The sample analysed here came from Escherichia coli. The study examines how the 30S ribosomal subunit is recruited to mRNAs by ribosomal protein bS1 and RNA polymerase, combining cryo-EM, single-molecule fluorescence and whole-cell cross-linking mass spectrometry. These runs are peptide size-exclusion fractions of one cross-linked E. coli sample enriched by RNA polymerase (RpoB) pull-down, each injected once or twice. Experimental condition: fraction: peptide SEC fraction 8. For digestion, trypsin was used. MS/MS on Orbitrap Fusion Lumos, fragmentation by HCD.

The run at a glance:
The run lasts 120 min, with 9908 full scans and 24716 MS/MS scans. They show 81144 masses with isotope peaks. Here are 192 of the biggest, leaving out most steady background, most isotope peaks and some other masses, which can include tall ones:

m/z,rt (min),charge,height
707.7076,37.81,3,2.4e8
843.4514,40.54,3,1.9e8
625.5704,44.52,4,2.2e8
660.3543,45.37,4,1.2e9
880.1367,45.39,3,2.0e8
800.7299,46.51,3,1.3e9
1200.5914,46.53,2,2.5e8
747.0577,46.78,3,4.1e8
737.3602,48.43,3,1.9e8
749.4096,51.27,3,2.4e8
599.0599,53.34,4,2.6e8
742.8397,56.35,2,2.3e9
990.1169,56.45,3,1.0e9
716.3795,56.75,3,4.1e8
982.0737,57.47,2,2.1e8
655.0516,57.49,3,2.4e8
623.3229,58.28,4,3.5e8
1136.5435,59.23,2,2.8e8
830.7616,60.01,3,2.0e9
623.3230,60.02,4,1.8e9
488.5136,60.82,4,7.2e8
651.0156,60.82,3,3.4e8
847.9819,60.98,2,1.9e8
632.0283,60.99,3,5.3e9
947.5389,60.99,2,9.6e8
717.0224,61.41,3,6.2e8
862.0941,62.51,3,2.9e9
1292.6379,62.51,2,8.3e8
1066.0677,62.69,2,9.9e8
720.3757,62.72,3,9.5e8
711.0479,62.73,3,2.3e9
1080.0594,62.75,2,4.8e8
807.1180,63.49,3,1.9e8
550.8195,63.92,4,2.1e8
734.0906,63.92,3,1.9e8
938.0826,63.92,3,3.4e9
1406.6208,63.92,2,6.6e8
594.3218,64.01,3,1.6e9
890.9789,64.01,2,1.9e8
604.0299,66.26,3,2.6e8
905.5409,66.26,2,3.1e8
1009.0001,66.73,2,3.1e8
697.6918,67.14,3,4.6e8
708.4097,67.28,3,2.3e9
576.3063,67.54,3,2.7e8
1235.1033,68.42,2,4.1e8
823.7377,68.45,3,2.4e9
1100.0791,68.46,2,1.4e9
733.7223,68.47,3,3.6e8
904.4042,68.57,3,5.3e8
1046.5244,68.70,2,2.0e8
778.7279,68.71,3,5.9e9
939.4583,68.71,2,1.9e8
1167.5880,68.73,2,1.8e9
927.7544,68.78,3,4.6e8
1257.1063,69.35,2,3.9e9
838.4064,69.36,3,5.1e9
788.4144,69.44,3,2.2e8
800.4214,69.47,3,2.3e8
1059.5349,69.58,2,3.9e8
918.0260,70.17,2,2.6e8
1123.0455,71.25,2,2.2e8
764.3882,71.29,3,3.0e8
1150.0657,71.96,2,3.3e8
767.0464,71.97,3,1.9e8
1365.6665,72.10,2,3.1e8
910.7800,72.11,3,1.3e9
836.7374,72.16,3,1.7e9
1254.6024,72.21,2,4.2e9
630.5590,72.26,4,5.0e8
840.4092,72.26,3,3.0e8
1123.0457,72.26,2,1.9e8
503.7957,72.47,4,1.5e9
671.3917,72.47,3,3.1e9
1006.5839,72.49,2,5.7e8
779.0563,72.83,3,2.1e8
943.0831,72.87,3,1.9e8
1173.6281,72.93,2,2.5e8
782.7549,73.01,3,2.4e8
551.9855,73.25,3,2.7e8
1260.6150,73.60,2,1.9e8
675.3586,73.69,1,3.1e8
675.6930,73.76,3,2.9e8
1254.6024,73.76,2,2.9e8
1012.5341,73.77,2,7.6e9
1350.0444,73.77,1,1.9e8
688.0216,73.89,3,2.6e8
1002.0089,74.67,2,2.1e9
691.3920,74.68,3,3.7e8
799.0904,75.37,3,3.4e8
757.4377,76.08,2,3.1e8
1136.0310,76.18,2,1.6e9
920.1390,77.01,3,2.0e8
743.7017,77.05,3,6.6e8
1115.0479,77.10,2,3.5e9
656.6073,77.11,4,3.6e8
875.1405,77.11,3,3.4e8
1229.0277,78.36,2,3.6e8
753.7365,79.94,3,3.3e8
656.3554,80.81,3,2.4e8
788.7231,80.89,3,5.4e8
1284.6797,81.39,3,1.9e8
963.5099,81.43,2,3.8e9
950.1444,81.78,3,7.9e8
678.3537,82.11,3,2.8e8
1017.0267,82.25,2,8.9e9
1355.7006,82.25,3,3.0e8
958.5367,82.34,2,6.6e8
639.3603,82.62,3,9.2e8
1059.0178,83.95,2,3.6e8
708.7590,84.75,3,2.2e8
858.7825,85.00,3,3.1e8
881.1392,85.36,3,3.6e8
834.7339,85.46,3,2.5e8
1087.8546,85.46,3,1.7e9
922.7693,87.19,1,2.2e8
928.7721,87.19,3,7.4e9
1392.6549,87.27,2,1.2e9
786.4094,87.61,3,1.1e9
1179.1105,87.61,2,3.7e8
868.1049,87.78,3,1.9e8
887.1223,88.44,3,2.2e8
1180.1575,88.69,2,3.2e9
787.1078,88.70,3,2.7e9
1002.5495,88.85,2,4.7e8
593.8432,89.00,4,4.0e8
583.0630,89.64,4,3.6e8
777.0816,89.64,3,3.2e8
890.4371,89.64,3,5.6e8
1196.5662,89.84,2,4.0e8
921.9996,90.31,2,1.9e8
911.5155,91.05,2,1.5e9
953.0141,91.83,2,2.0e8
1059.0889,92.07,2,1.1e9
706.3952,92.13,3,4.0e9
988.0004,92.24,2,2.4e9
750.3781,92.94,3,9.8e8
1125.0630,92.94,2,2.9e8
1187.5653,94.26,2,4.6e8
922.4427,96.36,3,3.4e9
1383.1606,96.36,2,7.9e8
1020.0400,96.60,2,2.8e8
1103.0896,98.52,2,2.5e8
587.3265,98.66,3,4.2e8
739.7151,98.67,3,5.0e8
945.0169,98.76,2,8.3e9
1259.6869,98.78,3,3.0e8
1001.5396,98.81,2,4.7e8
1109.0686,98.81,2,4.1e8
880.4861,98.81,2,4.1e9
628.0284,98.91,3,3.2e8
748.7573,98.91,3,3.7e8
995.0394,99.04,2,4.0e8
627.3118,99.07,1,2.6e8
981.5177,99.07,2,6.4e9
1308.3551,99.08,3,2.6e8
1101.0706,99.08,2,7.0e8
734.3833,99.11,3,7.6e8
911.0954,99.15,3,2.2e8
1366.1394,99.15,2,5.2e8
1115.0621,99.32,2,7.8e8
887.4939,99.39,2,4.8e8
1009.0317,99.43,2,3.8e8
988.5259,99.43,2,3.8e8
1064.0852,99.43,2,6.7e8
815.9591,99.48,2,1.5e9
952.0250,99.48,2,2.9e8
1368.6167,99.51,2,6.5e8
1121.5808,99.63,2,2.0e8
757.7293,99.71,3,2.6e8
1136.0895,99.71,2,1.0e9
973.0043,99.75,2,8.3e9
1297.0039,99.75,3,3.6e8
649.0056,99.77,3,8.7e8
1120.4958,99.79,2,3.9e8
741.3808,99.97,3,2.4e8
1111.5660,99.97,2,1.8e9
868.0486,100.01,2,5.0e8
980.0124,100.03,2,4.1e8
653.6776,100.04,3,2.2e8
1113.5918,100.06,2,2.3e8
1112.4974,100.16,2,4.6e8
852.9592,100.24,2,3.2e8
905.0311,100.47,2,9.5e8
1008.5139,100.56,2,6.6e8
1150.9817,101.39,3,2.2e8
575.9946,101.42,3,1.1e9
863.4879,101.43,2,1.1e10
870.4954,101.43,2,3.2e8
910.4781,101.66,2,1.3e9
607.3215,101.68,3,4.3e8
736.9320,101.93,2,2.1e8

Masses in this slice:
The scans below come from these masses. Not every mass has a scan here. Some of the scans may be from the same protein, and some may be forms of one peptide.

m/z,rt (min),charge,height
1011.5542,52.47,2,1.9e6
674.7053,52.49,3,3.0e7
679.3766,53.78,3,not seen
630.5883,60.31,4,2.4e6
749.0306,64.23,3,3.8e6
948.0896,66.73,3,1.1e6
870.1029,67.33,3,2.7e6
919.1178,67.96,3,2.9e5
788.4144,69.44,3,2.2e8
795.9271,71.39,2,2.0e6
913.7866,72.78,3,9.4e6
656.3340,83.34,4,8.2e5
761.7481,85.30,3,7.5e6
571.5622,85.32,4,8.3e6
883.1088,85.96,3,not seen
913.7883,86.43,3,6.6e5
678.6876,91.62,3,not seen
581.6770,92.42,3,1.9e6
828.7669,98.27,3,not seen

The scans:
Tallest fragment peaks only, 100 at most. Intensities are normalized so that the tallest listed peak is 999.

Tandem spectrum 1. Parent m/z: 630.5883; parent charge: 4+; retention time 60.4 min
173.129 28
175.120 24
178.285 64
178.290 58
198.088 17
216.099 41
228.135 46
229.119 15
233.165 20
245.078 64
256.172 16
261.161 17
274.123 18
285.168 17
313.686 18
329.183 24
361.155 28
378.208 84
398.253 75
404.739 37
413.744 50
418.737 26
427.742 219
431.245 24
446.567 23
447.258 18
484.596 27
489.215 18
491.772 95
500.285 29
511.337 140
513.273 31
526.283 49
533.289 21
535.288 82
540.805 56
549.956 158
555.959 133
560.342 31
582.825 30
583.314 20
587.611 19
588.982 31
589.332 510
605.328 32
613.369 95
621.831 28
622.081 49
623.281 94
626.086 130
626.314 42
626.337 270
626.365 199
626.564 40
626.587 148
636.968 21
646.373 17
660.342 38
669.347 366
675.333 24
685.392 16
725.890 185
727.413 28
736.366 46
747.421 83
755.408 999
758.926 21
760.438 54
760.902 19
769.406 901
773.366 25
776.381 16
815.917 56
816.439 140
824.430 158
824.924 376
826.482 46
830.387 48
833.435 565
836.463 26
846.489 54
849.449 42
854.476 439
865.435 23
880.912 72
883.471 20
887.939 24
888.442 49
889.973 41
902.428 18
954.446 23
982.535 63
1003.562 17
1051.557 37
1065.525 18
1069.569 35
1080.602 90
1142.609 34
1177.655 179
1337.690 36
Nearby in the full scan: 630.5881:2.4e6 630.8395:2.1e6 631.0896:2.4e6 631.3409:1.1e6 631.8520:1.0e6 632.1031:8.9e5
Call: RQLLDEVQSIC[Carbamidomethyl]PPHVTIMQVR - 99%
From: UTP--glucose-1-phosphate uridylyltransferase (galU, P0AEP5)
Assignments:
  175.12 y1+
  198.09 internal QS-H2O
  216.10 internal QS
  228.14 internal VQ
  229.12 internal LD
  245.08 internal DE
  256.17 b4++
  274.12 internal IC[Carbamidomethyl]
  285.17 b2+
  313.69 b5++
  329.18 internal QSI
  361.16 internal SIC[Carbamidomethyl]
  378.21 b6++
  398.25 b3+
  418.74 b7-H2O++
  427.74 b7++
  431.25 internal PPHV
  446.57 y11+++
  489.22 internal QSIC[Carbamidomethyl]
  491.77 b8++
  511.34 b4+
  513.27 y13+++
  526.28 b9-H2O++
  533.29 y4+
  535.29 b9++
  540.81 y9++
  555.96 y14+++
  582.83 b10-H2O++
  583.31 b10-NH3++
  588.98 y15+++
  589.33 y10++
  626.09 precursor-H2O++++
  626.34 precursor-NH3++++
  626.37 b5+
  626.59 precursor-NH3++++ isotope
  646.37 y5+
  660.34 y11-H2O++
  669.35 y11++
  725.89 y12++
  727.41 a6+
  747.42 y6+
  755.41 b6+
  769.41 y13++
  824.43 y14-H2O++
  824.92 y14-NH3++
  826.48 a7+
  833.44 y14++
  836.46 b7-H2O+
  846.49 y7+
  854.48 b7+
  982.54 b8+
  1051.56 b9-H2O+
  1069.57 b9+
  1080.60 y9+
  1177.66 y10+
  1337.69 y11+

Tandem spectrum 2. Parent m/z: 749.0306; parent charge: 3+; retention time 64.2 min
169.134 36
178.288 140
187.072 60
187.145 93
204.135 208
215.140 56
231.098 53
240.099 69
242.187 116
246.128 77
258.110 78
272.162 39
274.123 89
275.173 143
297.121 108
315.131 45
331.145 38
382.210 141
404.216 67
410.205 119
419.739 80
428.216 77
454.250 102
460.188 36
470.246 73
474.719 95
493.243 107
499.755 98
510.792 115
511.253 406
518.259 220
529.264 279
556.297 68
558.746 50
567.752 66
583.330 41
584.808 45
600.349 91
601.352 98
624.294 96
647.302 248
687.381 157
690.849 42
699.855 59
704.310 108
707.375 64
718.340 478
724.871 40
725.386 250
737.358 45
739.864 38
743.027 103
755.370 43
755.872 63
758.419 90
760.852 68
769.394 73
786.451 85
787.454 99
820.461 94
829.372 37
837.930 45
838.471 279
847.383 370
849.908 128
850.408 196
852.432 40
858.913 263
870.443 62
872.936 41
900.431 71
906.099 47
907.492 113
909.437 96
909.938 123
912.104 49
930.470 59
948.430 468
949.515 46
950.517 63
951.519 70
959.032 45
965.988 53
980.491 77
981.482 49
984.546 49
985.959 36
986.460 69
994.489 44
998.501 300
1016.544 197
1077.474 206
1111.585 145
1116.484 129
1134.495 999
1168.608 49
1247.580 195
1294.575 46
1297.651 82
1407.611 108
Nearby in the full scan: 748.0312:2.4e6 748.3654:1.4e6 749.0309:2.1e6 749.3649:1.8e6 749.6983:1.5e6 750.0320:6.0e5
Call: EQGLTPVLC[Carbamidomethyl]IGETEAENEAGK - 99%
From: Triosephosphate isomerase (tpiA, P0A860)
Assignments:
  187.07 internal GE
  187.15 internal LT-CO
  204.14 y2+
  215.14 internal LT
  231.10 internal ET
  240.10 b2-H2O+
  246.13 internal LC[Carbamidomethyl]-CO
  258.11 b2+
  272.16 internal GLT
  274.12 internal LC[Carbamidomethyl]
  275.17 y3+
  297.12 b3-H2O+
  315.13 b3+
  331.15 internal C[Carbamidomethyl]IG
  404.22 y4+
  410.21 b4-H2O+
  428.22 b4+
  460.19 internal C[Carbamidomethyl]IGE
  470.25 internal PVLC[Carbamidomethyl]
  474.72 y9++
  511.25 b5-H2O+
  518.26 y5+
  529.26 b5+
  558.75 y11-H2O++
  567.75 y11++
  583.33 internal PVLC[Carbamidomethyl]I
  624.29 y12++
  647.30 y6+
  704.31 y13++
  707.38 b7-H2O+
  718.34 y7+
  725.39 b7+
  743.03 precursor-H2O+++
  760.85 y14++
  820.46 b8-H2O+
  829.37 y8-H2O+
  838.47 b8+
  847.38 y8+
  849.91 y16-H2O++
  850.41 y16-H2O++ isotope
  858.91 y16++
  900.43 y17-H2O++
  909.44 y17++
  909.94 y17++ isotope
  948.43 y9+
  965.99 y18++
  980.49 b9-H2O+
  981.48 b9-NH3+
  994.49 y19++
  998.50 b9+
  1077.47 y10+
  1111.59 b10+
  1116.48 y11-H2O+
  1134.50 y11+
  1168.61 b11+
  1247.58 y12+
  1297.65 b12+
  1407.61 y13+
Probable co-eluting peptide: SADSSYLAGPDDIYVSPSQIR, charge 3, m/z 747.70; its peaks: y5+ 600.35, y6+ 687.38, y7+ 786.45, y8+ 949.52

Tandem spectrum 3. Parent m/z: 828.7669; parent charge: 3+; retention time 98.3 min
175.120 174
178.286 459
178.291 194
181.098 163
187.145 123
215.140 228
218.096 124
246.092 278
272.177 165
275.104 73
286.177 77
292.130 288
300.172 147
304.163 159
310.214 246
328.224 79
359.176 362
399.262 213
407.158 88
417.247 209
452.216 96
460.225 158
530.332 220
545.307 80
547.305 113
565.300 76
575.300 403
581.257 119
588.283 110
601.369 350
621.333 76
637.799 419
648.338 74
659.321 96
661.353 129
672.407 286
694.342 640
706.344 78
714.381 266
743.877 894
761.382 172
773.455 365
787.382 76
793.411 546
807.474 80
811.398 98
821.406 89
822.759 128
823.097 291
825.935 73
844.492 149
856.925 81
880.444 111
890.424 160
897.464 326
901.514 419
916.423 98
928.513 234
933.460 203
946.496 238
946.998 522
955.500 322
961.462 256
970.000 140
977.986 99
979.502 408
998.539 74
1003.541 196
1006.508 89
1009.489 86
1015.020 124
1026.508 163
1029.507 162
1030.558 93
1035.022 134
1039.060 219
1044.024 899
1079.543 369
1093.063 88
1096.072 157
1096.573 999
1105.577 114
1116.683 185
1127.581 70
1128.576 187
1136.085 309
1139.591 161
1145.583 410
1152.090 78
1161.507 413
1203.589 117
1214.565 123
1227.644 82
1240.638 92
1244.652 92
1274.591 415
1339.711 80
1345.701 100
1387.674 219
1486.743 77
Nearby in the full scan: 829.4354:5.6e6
Call: WIFGAPPAGEITVDEGATAAILER - 99%
From: Glutamate 5-kinase (proB, P0A7B7)
Assignments:
  175.12 y1+
  272.18 a2+
  300.17 b2+
  304.16 y2+
  417.25 y3+
  452.22 internal PPAGE
  530.33 y4+
  547.31 a5+
  565.30 internal PPAGEI
  575.30 b5+
  601.37 y5+
  672.41 y6+
  773.46 y7+
  822.76 precursor-H2O+++
  823.10 precursor-NH3+++
  844.49 y8+
  897.46 b9+
  901.51 y9+
  946.50 y19-H2O++
  947.00 y19-H2O++ isotope
  955.50 y19++
  1026.51 b10+
  1030.56 y10+
  1093.06 y22++
  1127.58 y11-H2O+
  1139.59 b11+
  1145.58 y11+
  1240.64 b12+
  1244.65 y12+
  1339.71 b13+
  1345.70 y13+

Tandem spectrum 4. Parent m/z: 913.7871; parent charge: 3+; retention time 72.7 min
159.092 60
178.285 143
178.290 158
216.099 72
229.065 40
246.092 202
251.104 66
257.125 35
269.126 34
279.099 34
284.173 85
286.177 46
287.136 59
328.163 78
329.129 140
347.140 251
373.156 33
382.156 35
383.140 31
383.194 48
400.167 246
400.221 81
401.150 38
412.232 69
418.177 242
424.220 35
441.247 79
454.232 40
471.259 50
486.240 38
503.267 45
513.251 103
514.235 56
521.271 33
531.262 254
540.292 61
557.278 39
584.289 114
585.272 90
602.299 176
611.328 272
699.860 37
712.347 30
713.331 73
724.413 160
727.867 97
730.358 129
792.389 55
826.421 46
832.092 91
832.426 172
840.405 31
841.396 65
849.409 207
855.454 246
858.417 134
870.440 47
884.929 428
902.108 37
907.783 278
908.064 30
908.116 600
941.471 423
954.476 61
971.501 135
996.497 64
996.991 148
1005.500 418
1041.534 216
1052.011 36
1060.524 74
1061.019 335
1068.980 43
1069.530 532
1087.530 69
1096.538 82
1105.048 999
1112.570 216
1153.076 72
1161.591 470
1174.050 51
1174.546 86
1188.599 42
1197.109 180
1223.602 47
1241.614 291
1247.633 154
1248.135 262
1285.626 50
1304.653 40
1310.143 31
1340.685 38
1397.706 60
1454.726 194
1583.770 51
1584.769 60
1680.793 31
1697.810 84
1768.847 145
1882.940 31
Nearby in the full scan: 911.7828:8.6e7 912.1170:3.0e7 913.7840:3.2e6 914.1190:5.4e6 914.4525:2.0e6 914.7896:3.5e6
Call: MNTALAQQIANEGGVEAWMIAQQHK - 99%
From: Sulfate adenylyltransferase subunit 1 (cysN, Q8X7X7)
Assignments:
  159.09 imm W
  216.10 internal NT
  229.07 b2-NH3+
  246.09 b2+
  257.13 internal QQ
  269.13 internal NTA-H2O
  284.17 y2+
  286.18 internal TAL
  287.14 internal NTA
  328.16 internal AQQ
  329.13 b3-H2O+
  347.14 b3+
  400.17 b4-H2O+
  400.22 internal NTAL
  401.15 b4-NH3+
  412.23 y3+
  418.18 b4+
  441.25 internal LAQQ
  486.24 internal VEAW
  503.27 a5+
  513.25 b5-H2O+
  514.24 b5-NH3+
  521.27 y8++
  531.26 b5+
  540.29 y4+
  584.29 b6-H2O+
  585.27 b6-NH3+
  602.30 b6+
  611.33 y5+
  712.35 b7-H2O+
  713.33 b7-NH3+
  724.41 y6+
  727.87 y13++
  730.36 b7+
  792.39 y14++
  832.09 y23+++
  832.43 y23+++ isotope
  840.41 b8-H2O+
  841.40 b8-NH3+
  849.41 y15++
  855.45 y7+
  858.42 b8+
  884.93 y16++
  907.78 precursor-H2O+++
  908.12 precursor-NH3+++
  941.47 y17++
  954.48 b9-NH3+
  971.50 b9+
  996.50 y18-H2O++
  996.99 y18-NH3++
  1005.50 y18++
  1041.53 y8+
  1060.52 y19-H2O++
  1061.02 y19-NH3++
  1069.53 y19++
  1096.54 y20-NH3++
  1105.05 y20++
  1112.57 y9+
  1153.08 y21-NH3++
  1161.59 y21++
  1188.60 y22-NH3++
  1197.11 y22++
  1223.60 y10-H2O+
  1241.61 y10+
  1247.63 y23++
  1248.14 y23++ isotope
  1285.63 b12+
  1304.65 y24++
  1340.69 y11+
  1397.71 y12+
  1454.73 y13+
  1583.77 y14+
  1584.77 y14+ isotope
  1680.79 b17-H2O+
  1697.81 y15+
  1768.85 y16+

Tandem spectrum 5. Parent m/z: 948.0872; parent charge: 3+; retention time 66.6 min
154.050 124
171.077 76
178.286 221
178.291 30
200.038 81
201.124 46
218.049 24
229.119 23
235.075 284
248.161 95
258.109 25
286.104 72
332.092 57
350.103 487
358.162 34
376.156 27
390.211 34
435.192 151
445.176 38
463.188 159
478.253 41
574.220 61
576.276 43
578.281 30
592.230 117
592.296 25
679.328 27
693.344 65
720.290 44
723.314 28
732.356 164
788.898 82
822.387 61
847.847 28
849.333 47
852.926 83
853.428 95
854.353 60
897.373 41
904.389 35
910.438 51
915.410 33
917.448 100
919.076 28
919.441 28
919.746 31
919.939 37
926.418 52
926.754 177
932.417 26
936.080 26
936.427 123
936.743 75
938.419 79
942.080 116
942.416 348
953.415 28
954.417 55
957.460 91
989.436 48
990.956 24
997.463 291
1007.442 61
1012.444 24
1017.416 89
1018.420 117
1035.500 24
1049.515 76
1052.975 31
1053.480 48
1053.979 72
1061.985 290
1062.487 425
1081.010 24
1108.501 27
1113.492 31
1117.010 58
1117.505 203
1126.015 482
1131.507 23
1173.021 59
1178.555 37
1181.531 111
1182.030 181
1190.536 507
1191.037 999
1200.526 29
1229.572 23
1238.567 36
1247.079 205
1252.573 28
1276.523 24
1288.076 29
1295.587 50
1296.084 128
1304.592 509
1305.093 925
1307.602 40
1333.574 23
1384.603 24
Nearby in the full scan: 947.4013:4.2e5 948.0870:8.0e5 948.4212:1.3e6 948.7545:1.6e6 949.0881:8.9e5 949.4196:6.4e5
Call: no peptide assigned

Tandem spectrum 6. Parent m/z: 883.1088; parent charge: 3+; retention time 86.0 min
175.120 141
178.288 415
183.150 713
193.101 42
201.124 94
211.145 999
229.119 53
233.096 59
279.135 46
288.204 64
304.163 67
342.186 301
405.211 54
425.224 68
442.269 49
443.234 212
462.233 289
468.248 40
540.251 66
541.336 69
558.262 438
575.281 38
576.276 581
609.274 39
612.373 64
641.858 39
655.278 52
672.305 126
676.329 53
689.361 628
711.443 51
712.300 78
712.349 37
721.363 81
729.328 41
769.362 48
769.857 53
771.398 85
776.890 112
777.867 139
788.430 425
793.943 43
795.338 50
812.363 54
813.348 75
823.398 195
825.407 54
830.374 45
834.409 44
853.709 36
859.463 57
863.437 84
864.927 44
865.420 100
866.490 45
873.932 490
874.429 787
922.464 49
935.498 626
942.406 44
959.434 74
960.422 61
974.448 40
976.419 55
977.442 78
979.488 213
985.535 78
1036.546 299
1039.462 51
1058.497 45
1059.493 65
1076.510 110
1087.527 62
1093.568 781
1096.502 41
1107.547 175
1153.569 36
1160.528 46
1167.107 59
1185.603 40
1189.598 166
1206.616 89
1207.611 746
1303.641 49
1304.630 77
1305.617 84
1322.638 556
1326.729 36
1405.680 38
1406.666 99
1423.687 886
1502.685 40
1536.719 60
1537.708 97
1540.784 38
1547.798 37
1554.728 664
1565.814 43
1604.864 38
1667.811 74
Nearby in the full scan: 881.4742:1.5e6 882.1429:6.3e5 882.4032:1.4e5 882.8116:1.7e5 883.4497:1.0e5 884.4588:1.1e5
Call: TGLGLVAVC[Carbamidomethyl]DAQQQVQGVFTDGDLR - 90%
From: Arabinose 5-phosphate isomerase GutQ (gutQ, Q8X4S5)
Assignments:
  175.12 y1+
  279.14 y5-H2O++
  288.20 y2+
  442.27 b5+
  541.34 b6+
  575.28 y5+
  612.37 b7+
  676.33 y6+
  711.44 b8+
  823.40 y7+
  922.46 y8+
  979.49 y9+
  1107.55 y10+
  1185.60 b12+
  1189.60 y11-NH3+
  1206.62 y11+
  1540.78 b15+

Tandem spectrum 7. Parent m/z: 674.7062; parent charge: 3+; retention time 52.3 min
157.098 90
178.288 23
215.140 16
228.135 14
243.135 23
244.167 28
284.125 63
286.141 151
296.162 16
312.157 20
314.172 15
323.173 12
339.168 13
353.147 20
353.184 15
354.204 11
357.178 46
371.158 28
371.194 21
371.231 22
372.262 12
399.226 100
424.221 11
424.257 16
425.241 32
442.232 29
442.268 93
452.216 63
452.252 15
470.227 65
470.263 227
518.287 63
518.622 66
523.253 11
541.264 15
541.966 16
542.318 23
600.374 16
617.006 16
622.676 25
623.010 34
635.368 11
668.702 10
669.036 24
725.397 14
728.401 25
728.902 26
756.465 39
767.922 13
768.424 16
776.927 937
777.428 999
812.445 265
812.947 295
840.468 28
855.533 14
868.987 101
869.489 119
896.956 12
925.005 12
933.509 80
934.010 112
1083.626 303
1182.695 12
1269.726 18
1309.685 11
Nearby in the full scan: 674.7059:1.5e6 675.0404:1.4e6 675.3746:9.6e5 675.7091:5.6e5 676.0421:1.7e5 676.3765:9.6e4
Call: GVELAPGESVPMVGVVEKPK - 99%
From: UTP--glucose-1-phosphate uridylyltransferase (galU, P0AEP5)
Assignments:
  157.10 b2+
  215.14 internal EL-CO
  243.14 internal EL
  244.17 y2+
  284.13 internal PGE
  286.14 b3+
  296.16 internal ELA-H2O
  314.17 internal ELA
  371.16 internal PGES
  371.23 a4+
  372.26 y3+
  399.23 b4+
  442.27 a5+
  452.25 b5-H2O+
  470.23 internal PGESV
  470.26 b5+
  542.32 y10++
  600.37 y5+
  622.68 y18+++
  623.01 y18+++ isotope
  635.37 y12++
  668.70 precursor-H2O+++
  669.04 precursor-NH3+++
  728.40 y14++
  728.90 y14++ isotope
  756.47 y7+
  767.92 y15-H2O++
  768.42 y15-H2O++ isotope
  776.93 y15++
  777.43 y15++ isotope
  812.45 y16++
  812.95 y16++ isotope
  855.53 y8+
  868.99 y17++
  869.49 y17++ isotope
  933.51 y18++
  934.01 y18++ isotope
  1083.63 y10+
  1182.70 y11+
  1269.73 y12+

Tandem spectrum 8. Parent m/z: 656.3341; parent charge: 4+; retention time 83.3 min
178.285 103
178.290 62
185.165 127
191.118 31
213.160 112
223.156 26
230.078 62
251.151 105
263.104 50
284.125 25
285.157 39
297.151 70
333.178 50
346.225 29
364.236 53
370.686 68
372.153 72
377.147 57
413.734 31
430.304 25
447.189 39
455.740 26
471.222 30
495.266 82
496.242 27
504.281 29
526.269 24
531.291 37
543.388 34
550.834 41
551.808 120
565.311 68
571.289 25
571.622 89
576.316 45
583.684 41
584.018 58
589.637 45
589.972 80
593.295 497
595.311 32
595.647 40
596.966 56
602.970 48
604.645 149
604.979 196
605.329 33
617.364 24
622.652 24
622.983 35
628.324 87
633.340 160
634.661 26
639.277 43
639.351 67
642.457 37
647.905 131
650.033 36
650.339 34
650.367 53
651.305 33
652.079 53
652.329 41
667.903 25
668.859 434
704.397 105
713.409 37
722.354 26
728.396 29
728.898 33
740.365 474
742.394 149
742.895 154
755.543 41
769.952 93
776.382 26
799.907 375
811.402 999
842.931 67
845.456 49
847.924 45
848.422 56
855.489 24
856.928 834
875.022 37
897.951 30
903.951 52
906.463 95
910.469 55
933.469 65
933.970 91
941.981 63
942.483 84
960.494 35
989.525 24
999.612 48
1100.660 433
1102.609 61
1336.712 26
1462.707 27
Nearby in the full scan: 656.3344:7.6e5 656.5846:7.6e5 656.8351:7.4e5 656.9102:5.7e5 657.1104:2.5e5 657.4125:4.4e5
Call: HLLPDLHYIYAFDNVAFPYGEK - 99%
From: Glutamate racemase (murI, P63633)
Assignments:
  223.16 a2+
  230.08 internal DN
  251.15 b2+
  263.10 internal FD
  285.16 internal NVA
  297.15 y5++
  333.18 y3+
  346.23 b3-H2O+
  364.24 b3+
  370.69 y6++
  377.15 internal FDN
  413.73 b7++
  447.19 internal PYGE
  455.74 y8++
  495.27 b8++
  496.24 y4+
  551.81 b9++
  571.62 b14+++
  576.32 b5+
  593.30 y5+
  604.65 b15+++
  604.98 b15+++ isotope
  628.32 b16+++
  633.34 b10++
  652.08 precursor-NH3++++
  652.33 precursor-NH3++++ isotope
  668.86 b11++
  722.35 y6-H2O+
  740.37 y6+
  742.39 b12++
  742.90 b12++ isotope
  799.91 b13++
  811.40 y7+
  847.92 b14-H2O++
  848.42 b14-NH3++
  856.93 b14++
  897.95 b15-NH3++
  906.46 b15++
  910.47 y8+
  933.47 b16-NH3++
  933.97 b16-NH3++ isotope
  941.98 b16++
  942.48 b16++ isotope
  989.53 b8+
  1102.61 b9+
  1336.71 b11+

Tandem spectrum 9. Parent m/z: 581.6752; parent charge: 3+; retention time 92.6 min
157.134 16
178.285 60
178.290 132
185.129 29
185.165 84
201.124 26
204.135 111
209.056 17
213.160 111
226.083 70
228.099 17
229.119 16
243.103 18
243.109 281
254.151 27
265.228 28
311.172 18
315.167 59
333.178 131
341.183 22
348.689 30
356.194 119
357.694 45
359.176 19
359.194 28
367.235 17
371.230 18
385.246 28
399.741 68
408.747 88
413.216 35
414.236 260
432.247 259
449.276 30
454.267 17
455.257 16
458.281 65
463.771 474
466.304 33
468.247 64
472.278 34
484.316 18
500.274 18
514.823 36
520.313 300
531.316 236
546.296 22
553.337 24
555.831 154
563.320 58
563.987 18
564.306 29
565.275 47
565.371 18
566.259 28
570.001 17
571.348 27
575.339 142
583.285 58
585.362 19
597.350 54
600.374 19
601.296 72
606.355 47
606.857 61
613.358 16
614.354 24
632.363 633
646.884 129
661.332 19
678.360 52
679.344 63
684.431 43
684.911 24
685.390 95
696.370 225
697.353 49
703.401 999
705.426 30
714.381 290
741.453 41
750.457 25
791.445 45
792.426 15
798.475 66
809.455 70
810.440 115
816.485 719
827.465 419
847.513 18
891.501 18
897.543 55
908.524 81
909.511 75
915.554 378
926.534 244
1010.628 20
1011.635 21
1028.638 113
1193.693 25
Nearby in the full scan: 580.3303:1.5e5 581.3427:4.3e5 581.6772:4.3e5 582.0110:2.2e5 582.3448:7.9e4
Call: no reliable match
A peptide near this m/z would explain some peaks: NQLGSTIIVLATVVEGK, charge 3, m/z 581.34; its peaks: y2+ 204.14, b2+ 243.11, y3+ 333.18, b3+ 356.19, b4+ 413.22, y4+ 432.25, y5+ 531.32, b6+ 601.30, y6+ 632.36, y7+ 703.40, b7+ 714.38, y8+ 816.49, b8+ 827.47, y9+ 915.55, b9+ 926.53, y10+ 1028.64

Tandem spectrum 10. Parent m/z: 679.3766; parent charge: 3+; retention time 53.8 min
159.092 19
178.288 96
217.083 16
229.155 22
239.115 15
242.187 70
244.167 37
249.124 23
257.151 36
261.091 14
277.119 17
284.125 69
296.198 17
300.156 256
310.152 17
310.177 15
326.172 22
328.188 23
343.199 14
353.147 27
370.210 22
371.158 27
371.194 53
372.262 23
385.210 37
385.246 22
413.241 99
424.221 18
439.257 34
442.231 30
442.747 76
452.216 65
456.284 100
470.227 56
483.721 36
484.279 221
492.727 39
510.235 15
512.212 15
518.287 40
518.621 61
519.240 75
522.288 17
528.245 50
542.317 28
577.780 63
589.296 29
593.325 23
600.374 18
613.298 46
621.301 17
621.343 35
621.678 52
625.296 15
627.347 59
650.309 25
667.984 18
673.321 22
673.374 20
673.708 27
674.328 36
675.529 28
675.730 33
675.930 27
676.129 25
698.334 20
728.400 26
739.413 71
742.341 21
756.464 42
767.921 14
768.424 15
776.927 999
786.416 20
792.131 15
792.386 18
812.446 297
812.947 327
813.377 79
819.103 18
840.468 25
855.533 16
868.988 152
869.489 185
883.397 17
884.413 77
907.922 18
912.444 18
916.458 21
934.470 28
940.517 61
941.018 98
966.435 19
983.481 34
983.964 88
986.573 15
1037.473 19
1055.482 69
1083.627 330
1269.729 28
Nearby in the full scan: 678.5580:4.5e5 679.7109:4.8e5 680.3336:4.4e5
Compared with scan 7, the neutral mass is about 14.01 Da heavier. Shared peaks include scan 7's y8+, y10+, y10++, y12+, y14++, y15++, y16++ and y17++. Shifted by that mass, divided by the ion's charge: that scan's b3+ to 300.16, b4+ to 413.24, b5+ to 484.28, y18++ to 940.52, y18+++ to 627.35.
Call: GVE[Methyl]LAPGESVPMVGVVEKPK - 90%
From: UTP--glucose-1-phosphate uridylyltransferase (galU, P0AEP5)
Assignments:
  217.08 internal ES
  229.16 internal E[Methyl]L-CO
  244.17 y2+
  257.15 internal E[Methyl]L
  284.13 internal PGE
  300.16 b3+
  310.18 internal E[Methyl]LA-H2O
  328.19 internal E[Methyl]LA
  371.16 internal PGES
  372.26 y3+
  385.21 internal GVVE
  385.25 a4+
  413.24 b4+
  456.28 a5+
  470.23 internal PGESV
  484.28 b5+
  542.32 y10++
  600.37 y5+
  627.35 y18+++
  673.37 precursor-H2O+++
  673.71 precursor-NH3+++
  728.40 y14++
  756.46 y7+
  767.92 y15-H2O++
  768.42 y15-H2O++ isotope
  776.93 y15++
  812.45 y16++
  812.95 y16++ isotope
  855.53 y8+
  868.99 y17++
  869.49 y17++ isotope
  940.52 y18++
  941.02 y18++ isotope
  986.57 y9+
  1083.63 y10+
  1269.73 y12+

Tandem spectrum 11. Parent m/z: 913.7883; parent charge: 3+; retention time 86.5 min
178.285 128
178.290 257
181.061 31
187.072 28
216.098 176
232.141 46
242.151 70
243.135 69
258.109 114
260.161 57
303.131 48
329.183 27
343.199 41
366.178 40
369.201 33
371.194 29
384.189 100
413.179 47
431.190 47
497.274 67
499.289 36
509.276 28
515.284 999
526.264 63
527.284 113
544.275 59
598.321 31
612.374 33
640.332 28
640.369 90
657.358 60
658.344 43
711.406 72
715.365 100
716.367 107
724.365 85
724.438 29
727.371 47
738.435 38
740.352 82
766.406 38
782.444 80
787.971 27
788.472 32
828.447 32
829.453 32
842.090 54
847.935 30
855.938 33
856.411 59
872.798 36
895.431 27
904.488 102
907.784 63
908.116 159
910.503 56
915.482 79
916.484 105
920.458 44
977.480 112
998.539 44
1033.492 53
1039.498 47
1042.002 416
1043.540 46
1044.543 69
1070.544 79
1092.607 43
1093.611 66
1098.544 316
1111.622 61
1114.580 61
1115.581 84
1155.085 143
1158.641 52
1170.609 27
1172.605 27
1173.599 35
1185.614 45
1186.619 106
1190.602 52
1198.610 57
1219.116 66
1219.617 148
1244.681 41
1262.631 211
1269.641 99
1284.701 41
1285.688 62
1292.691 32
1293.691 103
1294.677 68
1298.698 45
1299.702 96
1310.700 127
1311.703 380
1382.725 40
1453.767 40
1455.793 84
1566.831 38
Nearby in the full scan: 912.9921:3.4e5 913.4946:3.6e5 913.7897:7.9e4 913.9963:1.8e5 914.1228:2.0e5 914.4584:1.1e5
Call: SQSGALIENEEQALAQTLEMVQHGR - 99%
From: 5-oxoprolinase subunit A (pxpA, P75746)
Assignments:
  216.10 b2+
  232.14 y2+
  242.15 internal GAL
  303.13 b3+
  329.18 internal SGAL
  343.20 internal QTL
  369.20 y3+
  413.18 b5-H2O+
  431.19 b5+
  526.26 b6-H2O+
  544.28 b6+
  640.33 b7-NH3+
  657.36 b7+
  727.37 y6+
  842.09 y23+++
  855.94 y15++
  856.41 y7+
  907.78 precursor-H2O+++
  908.12 precursor-NH3+++
  920.46 y16++
  977.48 y17++
  1033.49 y18-NH3++
  1042.00 y18++
  1070.54 y9+
  1098.54 y19++
  1155.09 y20++
  1190.60 y21++
  1198.61 y10+
  1219.12 y22++
  1219.62 y22++ isotope
  1262.63 y23++
  1269.64 y11+
  1382.73 y12+
  1453.77 y13+

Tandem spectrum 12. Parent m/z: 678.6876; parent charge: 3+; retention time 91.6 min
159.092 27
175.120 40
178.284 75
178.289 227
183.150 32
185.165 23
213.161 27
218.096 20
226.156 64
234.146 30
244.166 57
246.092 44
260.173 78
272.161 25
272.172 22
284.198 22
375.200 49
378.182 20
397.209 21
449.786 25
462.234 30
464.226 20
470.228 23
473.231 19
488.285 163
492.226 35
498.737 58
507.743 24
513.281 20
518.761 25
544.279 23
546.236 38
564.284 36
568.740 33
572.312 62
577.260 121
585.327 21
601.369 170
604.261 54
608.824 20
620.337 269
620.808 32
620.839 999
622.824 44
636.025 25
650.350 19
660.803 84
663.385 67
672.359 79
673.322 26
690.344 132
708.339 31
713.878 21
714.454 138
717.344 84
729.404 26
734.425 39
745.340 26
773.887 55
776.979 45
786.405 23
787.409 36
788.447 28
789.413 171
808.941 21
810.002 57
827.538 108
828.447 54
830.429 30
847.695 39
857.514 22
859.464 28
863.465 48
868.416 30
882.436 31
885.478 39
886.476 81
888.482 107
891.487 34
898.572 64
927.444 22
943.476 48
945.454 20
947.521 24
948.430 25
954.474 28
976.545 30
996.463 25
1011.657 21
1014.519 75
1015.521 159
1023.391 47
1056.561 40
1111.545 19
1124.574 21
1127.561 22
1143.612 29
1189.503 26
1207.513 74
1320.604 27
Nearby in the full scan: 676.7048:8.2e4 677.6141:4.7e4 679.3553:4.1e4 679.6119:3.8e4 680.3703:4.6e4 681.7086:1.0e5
Call: NMATGASTC[Carbamidomethyl]ELAILLID[Methyl]AR - 55%; alternatively NMATGASTC[Carbamidomethyl]ELAILLIDAR[Methyl] - 30%
Too few site-determining ions to place the modification firmly.
From: Sulfate adenylyltransferase subunit 1 (cysN, Q8X7X7)
Assignments (first sequence):
  175.12 y1+
  218.10 a2+
  246.09 b2+
  375.20 y3+
  488.29 y4+
  546.24 b6+
  601.37 y5+
  714.45 y6+
  808.94 y15++
  827.54 y7+
  859.46 y16++
  886.48 y17-NH3++
  898.57 y8+
  1011.66 y9+
  1023.39 b10+
  1189.50 b12-H2O+
  1207.51 b12+
  1320.60 b13+

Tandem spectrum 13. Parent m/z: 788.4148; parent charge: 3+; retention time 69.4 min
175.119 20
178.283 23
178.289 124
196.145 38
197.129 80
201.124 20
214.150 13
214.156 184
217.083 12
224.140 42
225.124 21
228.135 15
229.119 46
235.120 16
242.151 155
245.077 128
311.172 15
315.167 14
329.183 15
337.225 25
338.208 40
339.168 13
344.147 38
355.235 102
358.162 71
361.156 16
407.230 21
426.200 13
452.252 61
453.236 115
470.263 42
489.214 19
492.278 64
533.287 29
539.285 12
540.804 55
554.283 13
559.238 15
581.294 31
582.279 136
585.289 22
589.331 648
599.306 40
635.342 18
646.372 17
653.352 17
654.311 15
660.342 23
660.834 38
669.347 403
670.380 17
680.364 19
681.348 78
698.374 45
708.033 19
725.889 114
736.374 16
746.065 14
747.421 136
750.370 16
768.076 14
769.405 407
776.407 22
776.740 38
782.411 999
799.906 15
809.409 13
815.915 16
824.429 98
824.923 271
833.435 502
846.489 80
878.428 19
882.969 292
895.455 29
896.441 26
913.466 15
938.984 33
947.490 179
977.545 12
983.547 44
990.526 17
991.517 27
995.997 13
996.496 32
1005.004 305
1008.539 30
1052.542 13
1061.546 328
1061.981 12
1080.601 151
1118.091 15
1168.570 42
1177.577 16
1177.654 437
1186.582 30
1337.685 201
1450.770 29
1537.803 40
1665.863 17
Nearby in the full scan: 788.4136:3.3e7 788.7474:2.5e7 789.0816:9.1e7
Against scan 1, the neutral mass is about 156.10 Da lighter. Shared peaks include scan 1's y9++, y10+, y10++, y11+, y11++, y12++, y13++ and y14++. Shifted by that mass: scan 1's b3+ to 242.15 (b2+ here), b4+ to 355.24 (b3+ here), b5+ to 470.26 (b4+ here), b6+ to 599.31 (b5+ here), b7+ to 698.37 (b6+ here).
Call: QLLDEVQSIC[Carbamidomethyl]PPHVTIMQVR - 99%
From: UTP--glucose-1-phosphate uridylyltransferase (galU, P0AEP5)
Assignments:
  175.12 y1+
  201.12 internal SI
  214.16 a2+
  217.08 internal DE-CO
  224.14 b2-H2O+
  225.12 b2-NH3+
  228.14 internal VQ
  229.12 internal LD
  235.12 internal PH
  242.15 b2+
  245.08 internal DE
  311.17 internal QSI-H2O
  315.17 internal VQS
  329.18 internal QSI
  337.23 b3-H2O+
  338.21 b3-NH3+
  344.15 internal DEV
  355.24 b3+
  358.16 internal LDE
  361.16 internal SIC[Carbamidomethyl]
  452.25 b4-H2O+
  453.24 b4-NH3+
  470.26 b4+
  489.21 internal QSIC[Carbamidomethyl]
  492.28 y8++
  533.29 y4+
  540.80 y9++
  581.29 b5-H2O+
  582.28 b5-NH3+
  589.33 y10++
  599.31 b5+
  646.37 y5+
  660.34 y11-H2O++
  660.83 y11-NH3++
  669.35 y11++
  670.38 a6+
  680.36 b6-H2O+
  681.35 b6-NH3+
  698.37 b6+
  708.03 y18+++
  725.89 y12++
  747.42 y6+
  750.37 b13-H2O++
  769.41 y13++
  782.41 precursor-H2O+++
  799.91 b14-H2O++
  809.41 b7-NH3+
  824.43 y14-H2O++
  824.92 y14-NH3++
  833.44 y14++
  846.49 y7+
  882.97 y15++
  895.46 b8-H2O+
  896.44 b8-NH3+
  913.47 b8+
  938.98 y16-NH3++
  947.49 y16++
  983.55 y8+
  996.00 y17-H2O++
  996.50 y17-NH3++
  1005.00 y17++
  1008.54 b9-H2O+
  1052.54 y18-H2O++
  1061.55 y18++
  1080.60 y9+
  1118.09 y19++
  1168.57 b10-H2O+
  1177.65 y10+
  1186.58 b10+
  1337.69 y11+
  1450.77 y12+
  1537.80 y13+
  1665.86 y14+

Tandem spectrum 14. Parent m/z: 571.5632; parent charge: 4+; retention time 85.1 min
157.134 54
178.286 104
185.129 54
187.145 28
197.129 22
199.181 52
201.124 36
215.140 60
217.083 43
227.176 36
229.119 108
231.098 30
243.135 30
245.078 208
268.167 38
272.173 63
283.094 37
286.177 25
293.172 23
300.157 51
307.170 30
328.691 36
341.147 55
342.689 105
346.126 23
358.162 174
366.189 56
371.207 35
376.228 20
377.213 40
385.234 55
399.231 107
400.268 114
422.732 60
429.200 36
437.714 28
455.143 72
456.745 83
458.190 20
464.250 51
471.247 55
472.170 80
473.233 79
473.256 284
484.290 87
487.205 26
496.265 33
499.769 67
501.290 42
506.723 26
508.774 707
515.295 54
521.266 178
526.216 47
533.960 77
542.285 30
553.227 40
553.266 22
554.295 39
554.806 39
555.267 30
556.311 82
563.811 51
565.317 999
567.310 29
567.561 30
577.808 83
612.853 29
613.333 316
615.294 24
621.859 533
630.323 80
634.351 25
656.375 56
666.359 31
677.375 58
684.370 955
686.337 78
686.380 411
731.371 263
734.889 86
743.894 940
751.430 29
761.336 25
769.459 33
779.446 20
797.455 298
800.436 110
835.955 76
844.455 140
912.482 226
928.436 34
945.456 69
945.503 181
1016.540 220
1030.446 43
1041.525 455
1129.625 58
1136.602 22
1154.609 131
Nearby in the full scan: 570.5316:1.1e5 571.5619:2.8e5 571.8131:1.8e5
Call: VRDIEALDELLATLTDDKPR - 99%
From: 7-carboxy-7-deazaguanine synthase (queE, P64555)
Assignments:
  157.13 internal AL-CO
  185.13 internal AL
  187.15 internal TL-CO
  197.13 internal TL-H2O
  199.18 internal LL-CO
  201.12 internal DI-CO
  215.14 internal TL
  217.08 internal TD
  227.18 internal LL
  229.12 internal DI
  243.14 internal IE
  245.08 internal DE
  268.17 internal LAT-H2O
  272.17 y2+
  286.18 internal LAT
  300.16 internal ALD
  307.17 b5++
  342.69 b6++
  358.16 internal DIE
  366.19 y6++
  371.21 b3+
  377.21 y10+++
  399.23 b7++
  400.27 y3+
  422.73 y7++
  429.20 internal DIEA
  456.75 b8++
  464.25 y8-H2O++
  471.25 internal LDEL
  473.26 y8++
  484.29 b4+
  496.27 y13+++
  499.77 y9-H2O++
  508.77 y9++
  515.30 y4+
  521.27 b9++
  533.96 y14+++
  556.31 y10-H2O++
  565.32 y10++
  567.31 precursor-NH3++++
  567.56 precursor-NH3++++ isotope
  577.81 b10++
  612.85 y11-H2O++
  613.33 b5+
  621.86 y11++
  630.32 y5+
  634.35 b11++
  656.38 a6+
  666.36 b6-H2O+
  677.38 y12-H2O++
  684.37 b6+
  686.38 y12++
  731.37 y6+
  734.89 y13-H2O++
  743.89 y13++
  769.46 a7+
  779.45 b7-H2O+
  797.46 b7+
  800.44 y14++
  835.96 y15++
  844.46 y7+
  912.48 b8+
  945.50 y8+
  1016.54 y9+
  1041.53 b9+
  1129.63 y10+
  1136.60 b10-H2O+
  1154.61 b10+

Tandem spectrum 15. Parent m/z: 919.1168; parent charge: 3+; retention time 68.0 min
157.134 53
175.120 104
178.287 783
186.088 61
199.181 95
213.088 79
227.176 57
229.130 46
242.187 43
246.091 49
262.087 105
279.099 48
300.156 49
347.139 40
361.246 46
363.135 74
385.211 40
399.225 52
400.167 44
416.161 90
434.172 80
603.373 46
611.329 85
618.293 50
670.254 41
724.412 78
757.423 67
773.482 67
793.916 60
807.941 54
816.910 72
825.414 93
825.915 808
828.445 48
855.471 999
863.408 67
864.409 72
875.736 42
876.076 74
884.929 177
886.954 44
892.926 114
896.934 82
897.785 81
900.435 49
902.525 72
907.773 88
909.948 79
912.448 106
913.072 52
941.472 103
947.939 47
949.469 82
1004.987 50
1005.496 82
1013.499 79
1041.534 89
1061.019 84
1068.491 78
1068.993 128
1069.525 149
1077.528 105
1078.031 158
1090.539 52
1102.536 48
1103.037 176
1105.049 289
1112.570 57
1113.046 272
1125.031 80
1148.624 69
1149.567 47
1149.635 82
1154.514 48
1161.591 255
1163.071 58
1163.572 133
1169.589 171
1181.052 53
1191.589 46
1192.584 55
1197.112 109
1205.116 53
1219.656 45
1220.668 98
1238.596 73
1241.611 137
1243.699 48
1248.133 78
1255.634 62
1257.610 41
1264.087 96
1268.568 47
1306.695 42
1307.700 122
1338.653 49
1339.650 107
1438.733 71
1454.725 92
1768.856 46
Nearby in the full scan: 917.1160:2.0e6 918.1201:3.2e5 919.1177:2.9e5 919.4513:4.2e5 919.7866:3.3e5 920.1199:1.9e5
Compared with scan 4, this peptide measures about 15.99 Da heavier. Recurring here: that scan's y16+, y16++, y17++, y18++, y19++, y20++, y21++ and y22++. Moved by the same mass: that scan's b2+ to 262.09, b3+ to 363.14, b4+ to 434.17, b6+ to 618.29.
Call: M[Oxidation]NTALAQQIANEGGVEAWMIAQQHK - 99%
From: Sulfate adenylyltransferase subunit 1 (cysN, Q8X7X7)
Assignments:
  262.09 b2+
  300.16 internal VEA
  363.14 b3+
  416.16 b4-H2O+
  434.17 b4+
  611.33 y5+
  618.29 b6+
  724.41 y6+
  884.93 y16++
  897.79 precursor-CH4SO+++
  941.47 y17++
  1005.50 y18++
  1041.53 y8+
  1061.02 y19-NH3++
  1069.53 y19++
  1105.05 y20++
  1112.57 y9+
  1161.59 y21++
  1197.11 y22++
  1241.61 y10+
  1454.73 y13+
  1768.86 y16+

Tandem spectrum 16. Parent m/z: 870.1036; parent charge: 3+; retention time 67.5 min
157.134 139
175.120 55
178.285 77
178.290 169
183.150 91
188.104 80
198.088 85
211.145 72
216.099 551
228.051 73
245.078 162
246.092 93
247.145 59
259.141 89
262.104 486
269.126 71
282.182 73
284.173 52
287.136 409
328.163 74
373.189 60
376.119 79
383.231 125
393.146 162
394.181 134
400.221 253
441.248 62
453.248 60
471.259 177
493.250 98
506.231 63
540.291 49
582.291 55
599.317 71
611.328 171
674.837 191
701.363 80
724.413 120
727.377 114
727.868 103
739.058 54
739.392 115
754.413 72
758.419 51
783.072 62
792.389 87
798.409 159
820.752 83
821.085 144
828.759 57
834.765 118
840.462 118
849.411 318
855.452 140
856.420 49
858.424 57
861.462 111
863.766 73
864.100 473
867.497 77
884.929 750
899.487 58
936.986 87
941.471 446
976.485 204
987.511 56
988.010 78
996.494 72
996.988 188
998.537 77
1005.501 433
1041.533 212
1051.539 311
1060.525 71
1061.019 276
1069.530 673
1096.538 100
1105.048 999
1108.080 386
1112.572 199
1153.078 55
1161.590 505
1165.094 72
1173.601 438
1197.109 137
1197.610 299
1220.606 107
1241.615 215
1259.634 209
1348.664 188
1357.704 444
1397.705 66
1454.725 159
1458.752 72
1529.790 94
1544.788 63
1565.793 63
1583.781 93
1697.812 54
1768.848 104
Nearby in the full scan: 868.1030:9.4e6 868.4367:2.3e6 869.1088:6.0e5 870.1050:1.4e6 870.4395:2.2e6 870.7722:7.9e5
Compared with scan 4, this peptide measures about 131.05 Da lighter. Recurring here: that scan's y16+, y16++, y17++, y18++, y19++, y20++, y21++ and y22++. Shifted by that mass: scan 4's b5+ to 400.22 (b4+ here), b6+ to 471.26 (b5+ here), b7+ to 599.32 (b6+ here), b8+ to 727.38 (b7+ here), b9+ to 840.46 (b8+ here).
Call: NTALAQQIANEGGVEAWMIAQQHK - 99%
From: Sulfate adenylyltransferase subunit 1 (cysN, Q8X7X7)
Assignments:
  188.10 a2+
  198.09 b2-H2O+
  216.10 b2+
  259.14 a3+
  269.13 b3-H2O+
  284.17 y2+
  287.14 b3+
  328.16 internal AQQ
  400.22 b4+
  441.25 internal LAQQ
  453.25 b5-H2O+
  471.26 b5+
  540.29 y4+
  582.29 b6-NH3+
  599.32 b6+
  611.33 y5+
  724.41 y6+
  727.38 b7+
  727.87 y13++
  792.39 y14++
  798.41 y22+++
  840.46 b8+
  849.41 y15++
  855.45 y7+
  864.10 precursor-H2O+++
  884.93 y16++
  941.47 y17++
  996.49 y18-H2O++
  996.99 y18-NH3++
  1005.50 y18++
  1041.53 y8+
  1060.53 y19-H2O++
  1061.02 y19-NH3++
  1069.53 y19++
  1096.54 y20-NH3++
  1105.05 y20++
  1112.57 y9+
  1153.08 y21-NH3++
  1161.59 y21++
  1197.11 y22++
  1197.61 y22++ isotope
  1241.62 y10+
  1397.71 y12+
  1454.73 y13+
  1583.78 y14+
  1697.81 y15+
  1768.85 y16+

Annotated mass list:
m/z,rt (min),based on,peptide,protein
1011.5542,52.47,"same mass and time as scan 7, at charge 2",GVELAPGESVPMVGVVEKPK,galU
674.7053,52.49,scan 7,GVELAPGESVPMVGVVEKPK,galU
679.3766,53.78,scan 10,GVE[Methyl]LAPGESVPMVGVVEKPK,galU
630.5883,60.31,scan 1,RQLLDEVQSIC[Carbamidomethyl]PPHVTIMQVR,galU
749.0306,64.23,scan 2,EQGLTPVLC[Carbamidomethyl]IGETEAENEAGK,tpiA
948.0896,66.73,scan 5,unassigned,-
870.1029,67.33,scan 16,NTALAQQIANEGGVEAWMIAQQHK,cysN
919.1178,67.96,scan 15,M[Oxidation]NTALAQQIANEGGVEAWMIAQQHK,cysN
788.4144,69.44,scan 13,QLLDEVQSIC[Carbamidomethyl]PPHVTIMQVR,galU
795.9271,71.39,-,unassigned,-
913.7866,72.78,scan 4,MNTALAQQIANEGGVEAWMIAQQHK,cysN
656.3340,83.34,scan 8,HLLPDLHYIYAFDNVAFPYGEK,murI
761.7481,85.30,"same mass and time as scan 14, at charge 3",VRDIEALDELLATLTDDKPR,queE
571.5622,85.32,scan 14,VRDIEALDELLATLTDDKPR,queE
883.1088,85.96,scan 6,TGLGLVAVC[Carbamidomethyl]DAQQQVQGVFTDGDLR,gutQ
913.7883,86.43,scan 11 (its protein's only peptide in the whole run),SQSGALIENEEQALAQTLEMVQHGR,pxpA (rests on one peptide)
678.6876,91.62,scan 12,NMATGASTC[Carbamidomethyl]ELAILLID[Methyl]AR (site uncertain),cysN
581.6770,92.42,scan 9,unassigned,-
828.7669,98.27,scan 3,WIFGAPPAGEITVDEGATAAILER,proB

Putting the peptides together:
- Scans 1, 7, 10 and 13: 3 peptides of UTP--glucose-1-phosphate uridylyltransferase (galU, P0AEP5). These scans cover residues 88-108 and 185-204 of its 302 residues.
- Scans 4, 12, 15 and 16: 3 peptides of Sulfate adenylyltransferase subunit 1 (cysN, Q8X7X7). These scans cover residues 1-25 and 123-141 of its 475 residues.